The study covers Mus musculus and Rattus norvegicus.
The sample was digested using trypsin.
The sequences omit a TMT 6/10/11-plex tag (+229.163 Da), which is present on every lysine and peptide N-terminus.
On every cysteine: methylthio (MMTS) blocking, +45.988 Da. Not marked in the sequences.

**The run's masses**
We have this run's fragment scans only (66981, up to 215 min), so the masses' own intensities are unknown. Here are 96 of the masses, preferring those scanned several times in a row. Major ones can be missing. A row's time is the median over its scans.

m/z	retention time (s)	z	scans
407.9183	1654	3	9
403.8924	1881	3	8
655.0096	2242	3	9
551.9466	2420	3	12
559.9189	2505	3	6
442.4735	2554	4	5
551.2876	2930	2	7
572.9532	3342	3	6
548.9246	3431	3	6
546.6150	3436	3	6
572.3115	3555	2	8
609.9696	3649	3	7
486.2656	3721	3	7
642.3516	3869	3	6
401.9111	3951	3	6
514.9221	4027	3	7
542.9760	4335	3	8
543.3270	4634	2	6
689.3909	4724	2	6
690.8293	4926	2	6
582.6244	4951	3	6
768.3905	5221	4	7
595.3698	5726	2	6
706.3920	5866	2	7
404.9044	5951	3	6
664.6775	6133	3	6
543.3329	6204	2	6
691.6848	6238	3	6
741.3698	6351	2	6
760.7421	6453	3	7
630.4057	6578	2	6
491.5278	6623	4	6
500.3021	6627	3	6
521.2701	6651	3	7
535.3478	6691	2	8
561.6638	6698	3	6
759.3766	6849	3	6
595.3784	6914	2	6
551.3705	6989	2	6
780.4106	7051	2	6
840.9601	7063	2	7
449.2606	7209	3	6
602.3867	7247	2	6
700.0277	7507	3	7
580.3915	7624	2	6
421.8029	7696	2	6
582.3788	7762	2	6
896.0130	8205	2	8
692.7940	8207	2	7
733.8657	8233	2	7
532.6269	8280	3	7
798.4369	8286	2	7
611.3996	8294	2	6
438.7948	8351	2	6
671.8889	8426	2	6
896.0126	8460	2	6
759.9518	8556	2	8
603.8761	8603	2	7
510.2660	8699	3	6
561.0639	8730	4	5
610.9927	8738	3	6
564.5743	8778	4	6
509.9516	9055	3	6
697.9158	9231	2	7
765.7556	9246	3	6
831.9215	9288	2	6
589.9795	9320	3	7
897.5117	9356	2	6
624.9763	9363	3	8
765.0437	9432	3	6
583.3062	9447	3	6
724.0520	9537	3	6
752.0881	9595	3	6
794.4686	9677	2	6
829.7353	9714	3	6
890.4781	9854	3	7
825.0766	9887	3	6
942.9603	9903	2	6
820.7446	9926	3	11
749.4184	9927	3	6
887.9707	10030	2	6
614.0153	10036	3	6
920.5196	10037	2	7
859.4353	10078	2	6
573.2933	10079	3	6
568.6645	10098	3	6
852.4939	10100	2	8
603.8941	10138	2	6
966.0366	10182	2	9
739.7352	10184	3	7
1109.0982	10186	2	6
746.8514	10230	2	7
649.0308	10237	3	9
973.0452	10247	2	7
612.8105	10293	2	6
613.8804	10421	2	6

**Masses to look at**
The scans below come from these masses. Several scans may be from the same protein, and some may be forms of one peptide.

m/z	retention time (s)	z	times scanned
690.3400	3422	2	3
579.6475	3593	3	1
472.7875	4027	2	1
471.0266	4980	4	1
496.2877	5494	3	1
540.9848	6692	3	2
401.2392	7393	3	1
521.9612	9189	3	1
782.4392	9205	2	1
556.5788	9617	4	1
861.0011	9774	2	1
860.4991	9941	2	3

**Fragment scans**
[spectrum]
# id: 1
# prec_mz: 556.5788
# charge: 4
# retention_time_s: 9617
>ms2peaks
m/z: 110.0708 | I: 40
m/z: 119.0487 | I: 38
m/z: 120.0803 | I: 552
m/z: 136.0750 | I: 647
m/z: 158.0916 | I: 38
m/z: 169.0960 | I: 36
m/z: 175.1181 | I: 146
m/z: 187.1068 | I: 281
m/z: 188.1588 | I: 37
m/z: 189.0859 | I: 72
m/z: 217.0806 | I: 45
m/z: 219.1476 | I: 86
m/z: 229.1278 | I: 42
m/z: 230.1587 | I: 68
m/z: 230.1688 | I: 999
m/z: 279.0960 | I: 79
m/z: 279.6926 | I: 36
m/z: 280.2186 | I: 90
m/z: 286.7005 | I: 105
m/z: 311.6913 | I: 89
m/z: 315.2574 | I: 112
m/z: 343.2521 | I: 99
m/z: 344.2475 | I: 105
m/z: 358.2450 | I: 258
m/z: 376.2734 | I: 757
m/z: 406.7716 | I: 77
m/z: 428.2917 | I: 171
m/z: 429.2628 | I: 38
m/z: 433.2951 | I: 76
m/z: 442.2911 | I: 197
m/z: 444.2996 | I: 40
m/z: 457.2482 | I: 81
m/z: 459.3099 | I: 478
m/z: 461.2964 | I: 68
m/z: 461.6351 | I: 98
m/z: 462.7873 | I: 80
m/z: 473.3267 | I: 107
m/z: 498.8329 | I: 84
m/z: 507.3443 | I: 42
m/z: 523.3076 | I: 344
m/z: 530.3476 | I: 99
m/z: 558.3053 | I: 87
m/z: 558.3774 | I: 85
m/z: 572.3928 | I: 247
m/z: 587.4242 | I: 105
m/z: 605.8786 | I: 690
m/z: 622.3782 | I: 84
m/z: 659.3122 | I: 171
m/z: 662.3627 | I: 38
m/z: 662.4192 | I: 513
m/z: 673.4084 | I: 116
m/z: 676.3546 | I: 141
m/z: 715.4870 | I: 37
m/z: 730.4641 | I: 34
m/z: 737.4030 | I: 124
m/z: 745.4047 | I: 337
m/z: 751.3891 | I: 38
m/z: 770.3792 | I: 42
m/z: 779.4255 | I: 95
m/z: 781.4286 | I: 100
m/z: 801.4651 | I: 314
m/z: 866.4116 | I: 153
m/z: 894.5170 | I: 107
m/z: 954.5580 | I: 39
Top candidate: KQPALDVLYDVM(ox)K (prob. 99%)
From: Eukaryotic translation initiation factor 3 subunit A (Eif3a, Q1JU68, Rattus norvegicus)
Matched peaks: y1 at 376.2734, y2 at 523.3076, y3 at 622.3782, y3^2 at 311.6913, y4 at 737.4030, b1 at 587.4242, b2 at 715.4870, b2^2 at 358.2450, b3^2 at 406.7716, b4^2 at 442.2911, b5^2 at 498.8329, b7^2 at 605.8786, b8^2 at 662.4192, b10^2 at 801.4651, y2-CH4SO at 459.3099, y3-CH4SO at 558.3774, y3-CH4SO^2 at 279.6926, y4-CH4SO at 673.4084, internal PA at 169.0960, internal YD at 279.0960, Y immonium at 136.0750, tag ion at 230.1688

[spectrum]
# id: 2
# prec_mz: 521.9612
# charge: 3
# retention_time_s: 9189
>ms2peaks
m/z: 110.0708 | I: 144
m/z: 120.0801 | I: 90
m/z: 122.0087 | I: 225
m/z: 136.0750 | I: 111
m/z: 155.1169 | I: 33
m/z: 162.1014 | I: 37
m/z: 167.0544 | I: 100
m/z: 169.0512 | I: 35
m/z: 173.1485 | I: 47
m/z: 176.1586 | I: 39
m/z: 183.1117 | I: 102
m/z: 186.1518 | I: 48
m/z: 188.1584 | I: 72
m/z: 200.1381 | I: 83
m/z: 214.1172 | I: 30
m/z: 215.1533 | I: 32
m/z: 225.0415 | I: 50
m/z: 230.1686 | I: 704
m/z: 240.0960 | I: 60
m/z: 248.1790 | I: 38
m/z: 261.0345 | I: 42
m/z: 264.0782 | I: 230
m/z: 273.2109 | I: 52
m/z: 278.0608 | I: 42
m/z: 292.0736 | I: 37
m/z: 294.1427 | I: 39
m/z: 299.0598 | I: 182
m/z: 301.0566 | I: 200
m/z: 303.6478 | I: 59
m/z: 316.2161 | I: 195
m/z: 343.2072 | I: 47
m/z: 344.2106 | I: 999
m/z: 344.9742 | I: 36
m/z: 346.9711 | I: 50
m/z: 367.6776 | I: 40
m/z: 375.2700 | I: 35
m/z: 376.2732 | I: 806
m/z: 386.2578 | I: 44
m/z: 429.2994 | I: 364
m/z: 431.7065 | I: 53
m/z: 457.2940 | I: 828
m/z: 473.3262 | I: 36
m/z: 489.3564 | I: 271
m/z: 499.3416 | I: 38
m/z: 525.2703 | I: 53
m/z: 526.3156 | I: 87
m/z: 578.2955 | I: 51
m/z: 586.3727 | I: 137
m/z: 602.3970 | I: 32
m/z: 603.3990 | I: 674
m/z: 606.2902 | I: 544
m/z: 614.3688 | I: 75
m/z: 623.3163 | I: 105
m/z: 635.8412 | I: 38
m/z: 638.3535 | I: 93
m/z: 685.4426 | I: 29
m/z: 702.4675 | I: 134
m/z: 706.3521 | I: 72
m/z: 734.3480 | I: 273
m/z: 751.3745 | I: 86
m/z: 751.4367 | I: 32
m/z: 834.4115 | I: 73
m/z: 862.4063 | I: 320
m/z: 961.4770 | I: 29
Top candidate: NICQQVNIK (prob. 99%)
From: Eukaryotic translation initiation factor 3 subunit A (Eif3a, Q1JU68, Rattus norvegicus)
Matched peaks: y1 at 376.2732, y2 at 489.3564, y3 at 603.3990, y4 at 702.4675, b1 at 344.2106, b2 at 457.2940, b3 at 606.2902, b4 at 734.3480, b5 at 862.4063, b6 at 961.4770, y3-NH3 at 586.3727, y4-NH3 at 685.4426, a1 at 316.2161, a2 at 429.2994, a3 at 578.2955, a4 at 706.3521, a5 at 834.4115, internal VN at 214.1172, internal CQ at 278.0608, tag ion at 230.1686

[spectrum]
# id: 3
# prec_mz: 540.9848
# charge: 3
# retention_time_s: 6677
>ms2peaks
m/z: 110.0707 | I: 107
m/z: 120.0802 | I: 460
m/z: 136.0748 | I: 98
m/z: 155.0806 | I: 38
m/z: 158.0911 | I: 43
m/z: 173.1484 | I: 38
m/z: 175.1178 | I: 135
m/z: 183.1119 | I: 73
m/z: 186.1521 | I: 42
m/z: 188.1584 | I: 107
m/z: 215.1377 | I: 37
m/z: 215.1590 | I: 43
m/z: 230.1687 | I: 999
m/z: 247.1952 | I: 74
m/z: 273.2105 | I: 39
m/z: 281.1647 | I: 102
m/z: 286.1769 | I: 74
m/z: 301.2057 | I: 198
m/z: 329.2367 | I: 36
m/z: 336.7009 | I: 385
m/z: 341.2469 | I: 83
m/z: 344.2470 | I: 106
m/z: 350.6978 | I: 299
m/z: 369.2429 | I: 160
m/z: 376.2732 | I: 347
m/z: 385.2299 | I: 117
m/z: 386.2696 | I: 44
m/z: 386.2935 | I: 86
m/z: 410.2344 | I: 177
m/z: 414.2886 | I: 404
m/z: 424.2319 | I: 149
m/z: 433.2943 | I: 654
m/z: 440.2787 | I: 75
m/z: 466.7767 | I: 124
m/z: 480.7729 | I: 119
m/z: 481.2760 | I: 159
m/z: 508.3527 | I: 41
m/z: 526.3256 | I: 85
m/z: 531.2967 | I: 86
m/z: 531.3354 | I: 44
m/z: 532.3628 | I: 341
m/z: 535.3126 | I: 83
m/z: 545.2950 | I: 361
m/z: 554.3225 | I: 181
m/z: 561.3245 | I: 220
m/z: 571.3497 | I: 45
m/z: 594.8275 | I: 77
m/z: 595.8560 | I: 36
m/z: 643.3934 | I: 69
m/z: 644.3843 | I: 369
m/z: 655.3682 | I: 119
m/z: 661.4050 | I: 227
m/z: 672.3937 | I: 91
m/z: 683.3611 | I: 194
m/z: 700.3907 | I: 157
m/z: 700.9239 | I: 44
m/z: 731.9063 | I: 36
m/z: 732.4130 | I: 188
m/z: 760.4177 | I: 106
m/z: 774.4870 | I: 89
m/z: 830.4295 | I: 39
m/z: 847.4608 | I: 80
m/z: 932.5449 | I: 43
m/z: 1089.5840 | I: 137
Top candidate: RANEFLEVGK (prob. 99%)
From: Eukaryotic translation initiation factor 3 subunit A (Eif3a, Q1JU68, Rattus norvegicus)
Matched peaks: y1 at 376.2732, y2 at 433.2943, y3 at 532.3628, y4 at 661.4050, y5 at 774.4870, b1 at 386.2696, b3 at 571.3497, b3^2 at 286.1769, b4 at 700.3907, b4^2 at 350.6978, b5 at 847.4608, b5^2 at 424.2319, b6^2 at 480.7729, b7 at 1089.5840, b7^2 at 545.2950, b8^2 at 594.8275, y4-H2O at 643.3934, y4-NH3 at 644.3843, b2-NH3 at 440.2787, b3-NH3 at 554.3225, b4-NH3 at 683.3611, b5-NH3 at 830.4295, a4 at 672.3937, prec-NH3^3 at 535.3126, F immonium at 120.0802, tag ion at 230.1687

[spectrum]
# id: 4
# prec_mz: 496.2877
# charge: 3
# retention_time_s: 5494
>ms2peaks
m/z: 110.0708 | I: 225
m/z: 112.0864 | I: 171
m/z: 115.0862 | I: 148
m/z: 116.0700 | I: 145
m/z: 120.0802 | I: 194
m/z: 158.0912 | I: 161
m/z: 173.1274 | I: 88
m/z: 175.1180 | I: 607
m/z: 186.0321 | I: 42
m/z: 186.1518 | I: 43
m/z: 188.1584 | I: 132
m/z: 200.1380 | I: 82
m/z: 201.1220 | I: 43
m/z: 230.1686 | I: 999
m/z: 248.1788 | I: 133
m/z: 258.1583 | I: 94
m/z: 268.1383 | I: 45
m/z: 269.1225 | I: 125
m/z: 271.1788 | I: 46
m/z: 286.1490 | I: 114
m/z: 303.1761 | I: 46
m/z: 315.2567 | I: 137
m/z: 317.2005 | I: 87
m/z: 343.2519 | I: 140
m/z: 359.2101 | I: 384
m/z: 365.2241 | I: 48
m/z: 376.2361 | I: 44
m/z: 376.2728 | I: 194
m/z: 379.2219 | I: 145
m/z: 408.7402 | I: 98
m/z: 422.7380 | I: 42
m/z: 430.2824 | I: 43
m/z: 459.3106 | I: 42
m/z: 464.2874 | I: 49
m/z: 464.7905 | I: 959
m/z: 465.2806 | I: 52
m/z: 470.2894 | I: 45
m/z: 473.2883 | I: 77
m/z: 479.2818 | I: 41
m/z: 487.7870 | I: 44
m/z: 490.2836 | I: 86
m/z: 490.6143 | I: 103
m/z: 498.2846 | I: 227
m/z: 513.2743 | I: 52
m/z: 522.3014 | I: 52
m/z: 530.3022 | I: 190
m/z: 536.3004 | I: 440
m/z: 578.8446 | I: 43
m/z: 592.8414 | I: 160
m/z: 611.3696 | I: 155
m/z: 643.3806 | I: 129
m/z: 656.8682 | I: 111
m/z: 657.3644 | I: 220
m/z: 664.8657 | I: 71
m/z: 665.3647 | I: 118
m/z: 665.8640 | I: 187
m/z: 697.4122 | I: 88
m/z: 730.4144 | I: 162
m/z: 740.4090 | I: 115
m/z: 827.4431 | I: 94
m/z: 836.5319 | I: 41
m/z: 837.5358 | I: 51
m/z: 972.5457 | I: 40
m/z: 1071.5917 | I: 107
Top candidate: ERLESLNIQR (prob. 99%)
From: Eukaryotic translation initiation factor 3 subunit A (Eif3a, Q1JU68, Rattus norvegicus)
Matched peaks: y1 at 175.1180, y2 at 303.1761, y4 at 530.3022, y5 at 643.3806, y6 at 730.4144, y8 at 972.5457, b1 at 359.2101, b2^2 at 258.1583, b4^2 at 379.2219, b5^2 at 422.7380, b6^2 at 479.2818, b7 at 1071.5917, b7^2 at 536.3004, b8^2 at 592.8414, b9^2 at 656.8682, y1-NH3 at 158.0912, y2-NH3 at 286.1490, y4-NH3 at 513.2743, b2-NH3 at 498.2846, b3-NH3 at 611.3696, b4-NH3 at 740.4090, b5-NH3 at 827.4431, prec-H2O^3 at 490.2836, prec-NH3^3 at 490.6143, internal SL-CO at 173.1274, internal SL at 201.1220, R-NH3 immonium at 112.0864, tag ion at 230.1686

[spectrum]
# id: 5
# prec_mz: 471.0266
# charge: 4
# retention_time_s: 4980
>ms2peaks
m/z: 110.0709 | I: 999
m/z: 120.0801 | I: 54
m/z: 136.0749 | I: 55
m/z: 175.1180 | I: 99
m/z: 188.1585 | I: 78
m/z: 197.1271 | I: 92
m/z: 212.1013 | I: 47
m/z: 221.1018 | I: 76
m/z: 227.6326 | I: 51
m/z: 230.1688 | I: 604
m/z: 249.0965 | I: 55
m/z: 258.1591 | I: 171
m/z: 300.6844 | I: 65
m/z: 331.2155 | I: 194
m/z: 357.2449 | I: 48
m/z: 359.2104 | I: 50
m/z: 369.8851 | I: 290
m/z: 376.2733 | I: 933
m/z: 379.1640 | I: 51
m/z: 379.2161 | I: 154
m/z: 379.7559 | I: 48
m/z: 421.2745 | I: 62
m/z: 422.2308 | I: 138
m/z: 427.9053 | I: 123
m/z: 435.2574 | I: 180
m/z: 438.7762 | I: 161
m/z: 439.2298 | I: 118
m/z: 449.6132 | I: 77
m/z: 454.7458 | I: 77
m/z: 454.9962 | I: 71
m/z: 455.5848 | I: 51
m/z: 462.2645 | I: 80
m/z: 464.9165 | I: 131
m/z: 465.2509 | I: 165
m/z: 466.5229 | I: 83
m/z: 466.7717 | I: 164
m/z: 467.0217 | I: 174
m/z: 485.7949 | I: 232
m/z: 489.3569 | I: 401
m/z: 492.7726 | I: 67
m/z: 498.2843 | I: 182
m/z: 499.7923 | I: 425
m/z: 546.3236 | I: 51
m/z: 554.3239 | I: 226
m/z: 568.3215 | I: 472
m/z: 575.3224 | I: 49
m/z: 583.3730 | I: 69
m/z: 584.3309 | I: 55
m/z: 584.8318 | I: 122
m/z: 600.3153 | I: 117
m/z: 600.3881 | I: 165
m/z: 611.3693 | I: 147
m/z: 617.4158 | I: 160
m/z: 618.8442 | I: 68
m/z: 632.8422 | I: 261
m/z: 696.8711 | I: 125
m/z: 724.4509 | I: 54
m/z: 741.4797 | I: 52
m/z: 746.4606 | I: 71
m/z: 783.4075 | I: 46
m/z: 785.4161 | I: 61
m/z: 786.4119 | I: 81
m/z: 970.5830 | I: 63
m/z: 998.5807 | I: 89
Top candidate: ERILQEHEQIK (prob. 99%)
From: Eukaryotic translation initiation factor 3 subunit A (Eif3a, Q1JU68, Rattus norvegicus)
Matched peaks: y1 at 376.2733, y2 at 489.3569, y3 at 617.4158, y4 at 746.4606, b1 at 359.2104, b2^2 at 258.1591, b4 at 741.4797, b6 at 998.5807, b6^2 at 499.7923, b7^2 at 568.3215, b7^3 at 379.2161, b8^2 at 632.8422, b8^3 at 422.2308, b9^2 at 696.8711, b9^3 at 464.9165, y3-NH3 at 600.3881, y8-NH3^2 at 618.8442, b2-NH3 at 498.2843, b3-NH3 at 611.3693, b4-NH3 at 724.4509, a1 at 331.2155, a6 at 970.5830, prec-H2O^4 at 466.5229, prec-NH3^4 at 466.7717, H immonium at 110.0709, tag ion at 230.1688, b9^3 iso1 at 465.2509, prec-NH3^4 iso1 at 467.0217

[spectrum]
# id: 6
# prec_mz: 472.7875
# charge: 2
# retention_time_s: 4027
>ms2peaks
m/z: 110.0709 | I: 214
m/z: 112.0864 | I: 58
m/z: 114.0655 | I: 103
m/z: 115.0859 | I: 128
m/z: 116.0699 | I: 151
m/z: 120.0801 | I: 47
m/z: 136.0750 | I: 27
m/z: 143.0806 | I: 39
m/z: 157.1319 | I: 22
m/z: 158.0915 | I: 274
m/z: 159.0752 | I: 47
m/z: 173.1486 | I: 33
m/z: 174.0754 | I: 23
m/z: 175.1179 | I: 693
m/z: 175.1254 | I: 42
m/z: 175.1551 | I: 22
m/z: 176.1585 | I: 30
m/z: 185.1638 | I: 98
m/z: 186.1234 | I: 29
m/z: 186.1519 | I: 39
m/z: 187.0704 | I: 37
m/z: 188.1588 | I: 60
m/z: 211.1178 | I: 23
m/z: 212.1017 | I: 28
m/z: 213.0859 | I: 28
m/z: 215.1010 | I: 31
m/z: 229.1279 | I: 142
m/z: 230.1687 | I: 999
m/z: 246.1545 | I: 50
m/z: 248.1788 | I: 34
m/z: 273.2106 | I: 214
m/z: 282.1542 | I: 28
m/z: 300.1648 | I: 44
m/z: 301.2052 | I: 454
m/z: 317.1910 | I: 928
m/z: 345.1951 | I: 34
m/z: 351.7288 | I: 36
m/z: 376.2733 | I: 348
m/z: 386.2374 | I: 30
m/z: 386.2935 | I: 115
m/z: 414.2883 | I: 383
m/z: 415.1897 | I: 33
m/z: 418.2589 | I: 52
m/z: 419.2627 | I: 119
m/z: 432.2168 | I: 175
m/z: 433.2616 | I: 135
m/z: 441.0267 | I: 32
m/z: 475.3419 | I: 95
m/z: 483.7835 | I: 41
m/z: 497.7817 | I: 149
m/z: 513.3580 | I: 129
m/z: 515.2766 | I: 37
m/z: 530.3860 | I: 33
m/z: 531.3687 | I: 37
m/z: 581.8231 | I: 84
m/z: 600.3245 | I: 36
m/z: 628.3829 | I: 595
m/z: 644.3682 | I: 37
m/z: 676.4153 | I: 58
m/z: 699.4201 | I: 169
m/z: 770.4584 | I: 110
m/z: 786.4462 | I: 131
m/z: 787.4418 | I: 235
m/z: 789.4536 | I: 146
Top candidate: AIVDAAR (prob. 99%)
From: Eukaryotic translation initiation factor 3 subunit A (Eif3a, Q1JU68, Rattus norvegicus)
Matched peaks: y1 at 175.1179, y2 at 246.1545, y3 at 317.1910, y4 at 432.2168, y6 at 644.3682, b1 at 301.2052, b2 at 414.2883, b3 at 513.3580, b4 at 628.3829, b5 at 699.4201, b6 at 770.4584, y1-NH3 at 158.0915, y2-NH3 at 229.1279, y3-NH3 at 300.1648, y4-NH3 at 415.1897, a1 at 273.2106, a2 at 386.2935, internal AA-CO at 115.0859, internal AA at 143.0806, internal DA-CO at 159.0752, internal DA at 187.0704, internal VD at 215.1010, R-NH3 immonium at 112.0864, tag ion at 230.1687

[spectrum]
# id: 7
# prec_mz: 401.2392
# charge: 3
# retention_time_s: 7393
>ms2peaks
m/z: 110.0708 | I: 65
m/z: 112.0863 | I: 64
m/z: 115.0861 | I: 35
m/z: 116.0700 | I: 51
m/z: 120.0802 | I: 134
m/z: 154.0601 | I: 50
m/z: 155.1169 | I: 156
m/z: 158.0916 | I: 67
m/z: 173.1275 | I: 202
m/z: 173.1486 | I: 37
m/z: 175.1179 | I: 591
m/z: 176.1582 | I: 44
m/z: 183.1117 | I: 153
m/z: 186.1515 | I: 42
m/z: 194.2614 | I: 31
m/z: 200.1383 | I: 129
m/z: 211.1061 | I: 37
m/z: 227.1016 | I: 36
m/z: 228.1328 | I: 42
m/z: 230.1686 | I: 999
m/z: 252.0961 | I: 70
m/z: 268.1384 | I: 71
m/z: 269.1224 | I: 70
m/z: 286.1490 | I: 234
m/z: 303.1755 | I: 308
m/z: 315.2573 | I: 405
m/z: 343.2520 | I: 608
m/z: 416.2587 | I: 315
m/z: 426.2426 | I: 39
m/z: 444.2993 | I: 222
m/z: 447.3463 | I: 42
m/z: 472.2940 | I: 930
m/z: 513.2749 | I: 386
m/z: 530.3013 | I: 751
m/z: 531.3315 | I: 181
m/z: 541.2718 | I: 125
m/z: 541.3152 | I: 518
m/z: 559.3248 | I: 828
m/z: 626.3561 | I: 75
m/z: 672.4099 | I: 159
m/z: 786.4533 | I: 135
Against scan 4, the neutral mass is about 285.15 Da lighter. The peaks in common include scan 4's y1, y2 and y4. Moved by the same mass: scan 4's b7 to 786.4533 (b5 here).
Top candidate: LESLNIQR (prob. 99%)
From: Eukaryotic translation initiation factor 3 subunit A (Eif3a, Q1JU68, Rattus norvegicus)
Matched peaks: y1 at 175.1179, y2 at 303.1755, y3 at 416.2587, y4 at 530.3013, b1 at 343.2520, b2 at 472.2940, b3 at 559.3248, b4 at 672.4099, b5 at 786.4533, y1-NH3 at 158.0916, y2-NH3 at 286.1490, y4-NH3 at 513.2749, y5-NH3 at 626.3561, b3-H2O at 541.3152, a1 at 315.2573, a2 at 444.2993, a3 at 531.3315, internal LN-CO at 200.1383, internal LN at 228.1328, R-NH3 immonium at 112.0863, tag ion at 230.1686

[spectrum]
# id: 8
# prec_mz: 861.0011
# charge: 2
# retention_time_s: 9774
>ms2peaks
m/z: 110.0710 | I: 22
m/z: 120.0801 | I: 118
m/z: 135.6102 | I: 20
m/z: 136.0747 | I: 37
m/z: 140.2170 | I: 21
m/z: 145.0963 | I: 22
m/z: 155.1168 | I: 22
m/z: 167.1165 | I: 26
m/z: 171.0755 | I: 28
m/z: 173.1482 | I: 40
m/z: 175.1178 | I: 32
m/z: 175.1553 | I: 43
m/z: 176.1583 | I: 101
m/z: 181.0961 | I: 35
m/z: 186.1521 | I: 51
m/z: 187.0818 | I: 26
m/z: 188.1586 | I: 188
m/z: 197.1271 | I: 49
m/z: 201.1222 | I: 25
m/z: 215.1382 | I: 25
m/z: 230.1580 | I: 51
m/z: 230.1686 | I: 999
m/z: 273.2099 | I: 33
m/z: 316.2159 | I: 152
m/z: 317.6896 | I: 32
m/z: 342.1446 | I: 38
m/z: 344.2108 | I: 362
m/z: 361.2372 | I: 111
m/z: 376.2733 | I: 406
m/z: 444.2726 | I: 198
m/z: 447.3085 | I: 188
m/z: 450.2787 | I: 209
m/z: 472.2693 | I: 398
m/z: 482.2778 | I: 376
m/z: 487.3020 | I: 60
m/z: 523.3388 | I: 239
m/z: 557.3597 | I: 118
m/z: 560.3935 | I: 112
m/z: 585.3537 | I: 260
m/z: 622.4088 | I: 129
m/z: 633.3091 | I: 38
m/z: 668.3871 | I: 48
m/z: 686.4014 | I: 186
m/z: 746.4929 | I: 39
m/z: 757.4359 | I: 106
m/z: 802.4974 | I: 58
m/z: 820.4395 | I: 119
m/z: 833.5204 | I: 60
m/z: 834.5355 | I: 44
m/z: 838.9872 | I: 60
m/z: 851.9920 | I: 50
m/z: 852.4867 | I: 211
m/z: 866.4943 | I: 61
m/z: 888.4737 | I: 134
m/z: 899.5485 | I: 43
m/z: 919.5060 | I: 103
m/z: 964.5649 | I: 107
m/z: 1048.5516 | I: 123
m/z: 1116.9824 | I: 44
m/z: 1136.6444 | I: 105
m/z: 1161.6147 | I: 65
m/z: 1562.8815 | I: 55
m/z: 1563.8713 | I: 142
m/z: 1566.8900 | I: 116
Top candidate: NQLTAMSSVLAK (prob. 99%)
From: Eukaryotic translation initiation factor 3 subunit A (Eif3a, Q1JU68, Rattus norvegicus)
Matched peaks: y1 at 376.2733, y2 at 447.3085, y3 at 560.3935, y5 at 746.4929, y6 at 833.5204, y7 at 964.5649, y9 at 1136.6444, b1 at 344.2108, b2 at 472.2693, b3 at 585.3537, b4 at 686.4014, b5 at 757.4359, b6 at 888.4737, b9 at 1161.6147, b4-H2O at 668.3871, a1 at 316.2159, a2 at 444.2726, a3 at 557.3597, prec-H2O^2 at 851.9920, prec-NH3^2 at 852.4867, internal LT-H2O at 197.1271, internal LT at 215.1382, tag ion at 230.1686

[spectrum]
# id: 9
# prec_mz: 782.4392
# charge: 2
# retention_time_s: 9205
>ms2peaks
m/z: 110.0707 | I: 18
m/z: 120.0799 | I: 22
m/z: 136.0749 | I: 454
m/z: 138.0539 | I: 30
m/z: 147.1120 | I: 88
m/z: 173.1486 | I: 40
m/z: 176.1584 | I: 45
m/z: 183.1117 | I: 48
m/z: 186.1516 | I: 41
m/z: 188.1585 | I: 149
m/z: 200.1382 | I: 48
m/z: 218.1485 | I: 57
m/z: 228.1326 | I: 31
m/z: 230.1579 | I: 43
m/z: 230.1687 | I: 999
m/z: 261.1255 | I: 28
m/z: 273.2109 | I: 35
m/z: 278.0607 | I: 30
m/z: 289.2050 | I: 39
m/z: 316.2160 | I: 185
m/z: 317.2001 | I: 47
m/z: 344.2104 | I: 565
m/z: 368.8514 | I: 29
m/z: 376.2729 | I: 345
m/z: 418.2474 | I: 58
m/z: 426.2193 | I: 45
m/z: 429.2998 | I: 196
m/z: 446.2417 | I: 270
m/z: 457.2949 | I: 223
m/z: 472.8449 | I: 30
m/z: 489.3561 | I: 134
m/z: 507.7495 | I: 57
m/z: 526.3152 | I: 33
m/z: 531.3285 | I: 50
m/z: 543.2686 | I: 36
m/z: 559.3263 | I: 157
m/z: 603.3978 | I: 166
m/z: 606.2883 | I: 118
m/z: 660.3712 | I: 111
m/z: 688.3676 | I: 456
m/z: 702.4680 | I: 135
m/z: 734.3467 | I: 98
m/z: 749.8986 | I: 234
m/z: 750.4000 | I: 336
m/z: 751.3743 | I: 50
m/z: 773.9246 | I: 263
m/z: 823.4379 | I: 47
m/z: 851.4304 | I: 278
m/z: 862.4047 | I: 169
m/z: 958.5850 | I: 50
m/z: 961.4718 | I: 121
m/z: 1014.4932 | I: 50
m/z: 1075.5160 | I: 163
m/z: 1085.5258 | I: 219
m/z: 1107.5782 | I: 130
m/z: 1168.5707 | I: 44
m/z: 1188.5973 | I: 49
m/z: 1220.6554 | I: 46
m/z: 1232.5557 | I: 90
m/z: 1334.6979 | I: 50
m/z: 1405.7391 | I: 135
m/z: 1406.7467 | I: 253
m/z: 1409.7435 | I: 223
Same neutral mass as scan 2, in a different charge state and at about the same time. The peaks in common include that scan's b3, b4, b5, b6, y1, y2, y3 and y4.
Top candidate: NICQQVNIK (prob. 99%)
From: Eukaryotic translation initiation factor 3 subunit A (Eif3a, Q1JU68, Rattus norvegicus)
Matched peaks: y1 at 376.2729, y2 at 489.3561, y3 at 603.3978, y4 at 702.4680, y6 at 958.5850, y7 at 1107.5782, y8 at 1220.6554, b1 at 344.2104, b2 at 457.2949, b3 at 606.2883, b4 at 734.3467, b5 at 862.4047, b6 at 961.4718, b7 at 1075.5160, b8 at 1188.5973, a1 at 316.2160, a2 at 429.2998, prec-NH3^2 at 773.9246, tag ion at 230.1687

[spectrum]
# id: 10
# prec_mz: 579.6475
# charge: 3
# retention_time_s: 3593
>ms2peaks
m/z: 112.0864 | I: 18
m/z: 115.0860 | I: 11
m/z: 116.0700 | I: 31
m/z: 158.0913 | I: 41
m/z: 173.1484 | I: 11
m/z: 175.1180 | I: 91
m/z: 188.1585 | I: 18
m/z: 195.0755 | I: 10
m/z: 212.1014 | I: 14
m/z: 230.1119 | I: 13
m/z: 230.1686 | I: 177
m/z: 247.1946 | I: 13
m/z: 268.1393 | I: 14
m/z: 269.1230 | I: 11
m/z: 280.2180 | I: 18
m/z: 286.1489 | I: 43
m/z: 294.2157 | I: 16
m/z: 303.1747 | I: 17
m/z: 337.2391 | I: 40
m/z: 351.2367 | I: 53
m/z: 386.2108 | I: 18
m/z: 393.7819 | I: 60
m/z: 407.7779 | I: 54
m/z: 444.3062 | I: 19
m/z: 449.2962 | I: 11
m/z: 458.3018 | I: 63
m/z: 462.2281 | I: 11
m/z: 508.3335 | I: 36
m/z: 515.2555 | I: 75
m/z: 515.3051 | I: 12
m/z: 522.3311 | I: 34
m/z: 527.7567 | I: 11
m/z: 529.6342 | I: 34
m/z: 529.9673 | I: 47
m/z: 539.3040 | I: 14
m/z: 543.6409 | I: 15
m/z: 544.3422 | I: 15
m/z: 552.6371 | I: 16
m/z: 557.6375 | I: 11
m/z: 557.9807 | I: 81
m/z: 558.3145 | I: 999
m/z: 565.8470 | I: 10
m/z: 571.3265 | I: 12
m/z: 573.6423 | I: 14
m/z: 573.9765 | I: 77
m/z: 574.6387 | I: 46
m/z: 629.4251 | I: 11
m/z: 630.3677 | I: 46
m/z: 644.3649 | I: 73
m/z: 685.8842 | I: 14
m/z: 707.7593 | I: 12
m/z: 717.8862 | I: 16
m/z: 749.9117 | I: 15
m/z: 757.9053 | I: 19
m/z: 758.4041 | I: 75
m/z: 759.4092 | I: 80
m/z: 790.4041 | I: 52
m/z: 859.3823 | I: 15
Top candidate: KNLTQDEM(ox)QR (prob. 99%)
From: Eukaryotic translation initiation factor 3 subunit A (Eif3a, Q1JU68, Rattus norvegicus)
Matched peaks: y1 at 175.1180, y2 at 303.1747, b1^2 at 294.2157, b2^2 at 351.2367, b3^2 at 407.7779, b4^2 at 458.3018, b5^2 at 522.3311, b7^2 at 644.3649, b8^2 at 717.8862, y1-NH3 at 158.0913, y2-NH3 at 286.1489, y3-CH4SO at 386.2108, y4-CH4SO at 515.2555, y7-CH4SO at 859.3823, b4-H2O^2 at 449.2962, b6-NH3^2 at 571.3265, prec-CH4SO^3 at 558.3145, prec-H2O^3 at 573.6423, prec-NH3^3 at 573.9765, R-NH3 immonium at 112.0864, tag ion at 230.1686

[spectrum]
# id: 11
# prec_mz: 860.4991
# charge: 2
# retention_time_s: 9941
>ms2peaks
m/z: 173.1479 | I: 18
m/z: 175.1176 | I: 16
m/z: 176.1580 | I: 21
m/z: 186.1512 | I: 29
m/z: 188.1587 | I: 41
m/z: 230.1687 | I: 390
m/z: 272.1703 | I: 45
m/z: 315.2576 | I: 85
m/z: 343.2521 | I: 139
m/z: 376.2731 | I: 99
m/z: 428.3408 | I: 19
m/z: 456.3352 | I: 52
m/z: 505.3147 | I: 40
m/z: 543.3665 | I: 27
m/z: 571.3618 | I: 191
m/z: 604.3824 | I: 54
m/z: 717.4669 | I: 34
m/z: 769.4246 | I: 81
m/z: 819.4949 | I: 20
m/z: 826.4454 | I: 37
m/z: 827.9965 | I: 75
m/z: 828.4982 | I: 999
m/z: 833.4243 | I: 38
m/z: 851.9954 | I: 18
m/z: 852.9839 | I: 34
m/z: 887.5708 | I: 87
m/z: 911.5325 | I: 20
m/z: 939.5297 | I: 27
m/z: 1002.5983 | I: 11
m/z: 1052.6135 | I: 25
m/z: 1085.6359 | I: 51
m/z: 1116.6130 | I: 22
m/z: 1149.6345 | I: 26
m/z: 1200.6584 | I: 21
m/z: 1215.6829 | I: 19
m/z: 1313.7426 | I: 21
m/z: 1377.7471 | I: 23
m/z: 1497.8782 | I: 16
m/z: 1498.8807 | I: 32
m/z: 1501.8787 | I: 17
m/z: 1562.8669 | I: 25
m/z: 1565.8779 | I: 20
Top candidate: LLDM(ox)DGIIVEK (prob. 99%)
From: Eukaryotic translation initiation factor 3 subunit A (Eif3a, Q1JU68, Rattus norvegicus)
Matched peaks: y1 at 376.2731, y2 at 505.3147, y3 at 604.3824, y4 at 717.4669, y6 at 887.5708, y7 at 1002.5983, y8 at 1149.6345, y10 at 1377.7471, b1 at 343.2521, b2 at 456.3352, b3 at 571.3618, b5 at 833.4243, b8 at 1116.6130, b9 at 1215.6829, y8-CH4SO at 1085.6359, y9-CH4SO at 1200.6584, y10-CH4SO at 1313.7426, b5-CH4SO at 769.4246, b6-CH4SO at 826.4454, b7-CH4SO at 939.5297, b8-CH4SO at 1052.6135, a1 at 315.2576, a2 at 428.3408, a3 at 543.3665, prec-CH4SO^2 at 828.4982, tag ion at 230.1687

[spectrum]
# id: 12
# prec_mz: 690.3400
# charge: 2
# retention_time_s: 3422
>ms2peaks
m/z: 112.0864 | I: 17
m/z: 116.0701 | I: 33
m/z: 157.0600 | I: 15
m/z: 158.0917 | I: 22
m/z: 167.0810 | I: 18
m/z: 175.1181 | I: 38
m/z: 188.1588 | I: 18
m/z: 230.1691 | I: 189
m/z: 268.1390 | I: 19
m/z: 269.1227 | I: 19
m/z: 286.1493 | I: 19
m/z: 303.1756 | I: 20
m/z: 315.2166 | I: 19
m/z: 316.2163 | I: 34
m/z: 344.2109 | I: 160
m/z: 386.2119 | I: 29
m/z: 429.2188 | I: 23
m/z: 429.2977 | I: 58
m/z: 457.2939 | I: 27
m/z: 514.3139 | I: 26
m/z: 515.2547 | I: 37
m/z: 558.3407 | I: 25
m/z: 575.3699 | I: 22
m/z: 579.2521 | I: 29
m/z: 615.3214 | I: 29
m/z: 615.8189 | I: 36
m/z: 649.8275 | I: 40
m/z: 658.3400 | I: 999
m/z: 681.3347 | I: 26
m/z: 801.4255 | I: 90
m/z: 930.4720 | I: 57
Top candidate: NLTQDEM(ox)QR (prob. 99%)
From: Eukaryotic translation initiation factor 3 subunit A (Eif3a, Q1JU68, Rattus norvegicus)
Matched peaks: y1 at 175.1181, y2 at 303.1756, y4 at 579.2521, b1 at 344.2109, b2 at 457.2939, b3 at 558.3407, b5 at 801.4255, b6 at 930.4720, y1-NH3 at 158.0917, y2-NH3 at 286.1493, y3-CH4SO at 386.2119, y4-CH4SO at 515.2547, a1 at 316.2163, a2 at 429.2977, prec-CH4SO^2 at 658.3400, prec-H2O^2 at 681.3347, R-NH3 immonium at 112.0864, tag ion at 230.1691

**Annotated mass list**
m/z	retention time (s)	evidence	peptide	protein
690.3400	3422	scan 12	NLTQDEM(ox)QR	Eif3a
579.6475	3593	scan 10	KNLTQDEM(ox)QR	Eif3a
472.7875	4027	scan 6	AIVDAAR	Eif3a
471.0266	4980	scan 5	ERILQEHEQIK	Eif3a
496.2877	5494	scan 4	ERLESLNIQR	Eif3a
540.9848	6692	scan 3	RANEFLEVGK	Eif3a
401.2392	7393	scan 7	LESLNIQR	Eif3a
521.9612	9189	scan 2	NICQQVNIK	Eif3a
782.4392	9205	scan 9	NICQQVNIK	Eif3a
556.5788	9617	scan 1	KQPALDVLYDVM(ox)K	Eif3a
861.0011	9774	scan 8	NQLTAMSSVLAK	Eif3a
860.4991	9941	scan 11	LLDM(ox)DGIIVEK	Eif3a

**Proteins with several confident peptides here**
- Scans 1, 2, 3, 4, 5, 6, 7, 8, 9, 10, 11 and 12: 11 peptides of Eukaryotic translation initiation factor 3 subunit A (Eif3a, Q1JU68, Rattus norvegicus). These scans cover residues 14-36, 76-84, 308-317, 341-351, 470-476, 521-532, 580-589 and 622-632 of its 1354 residues.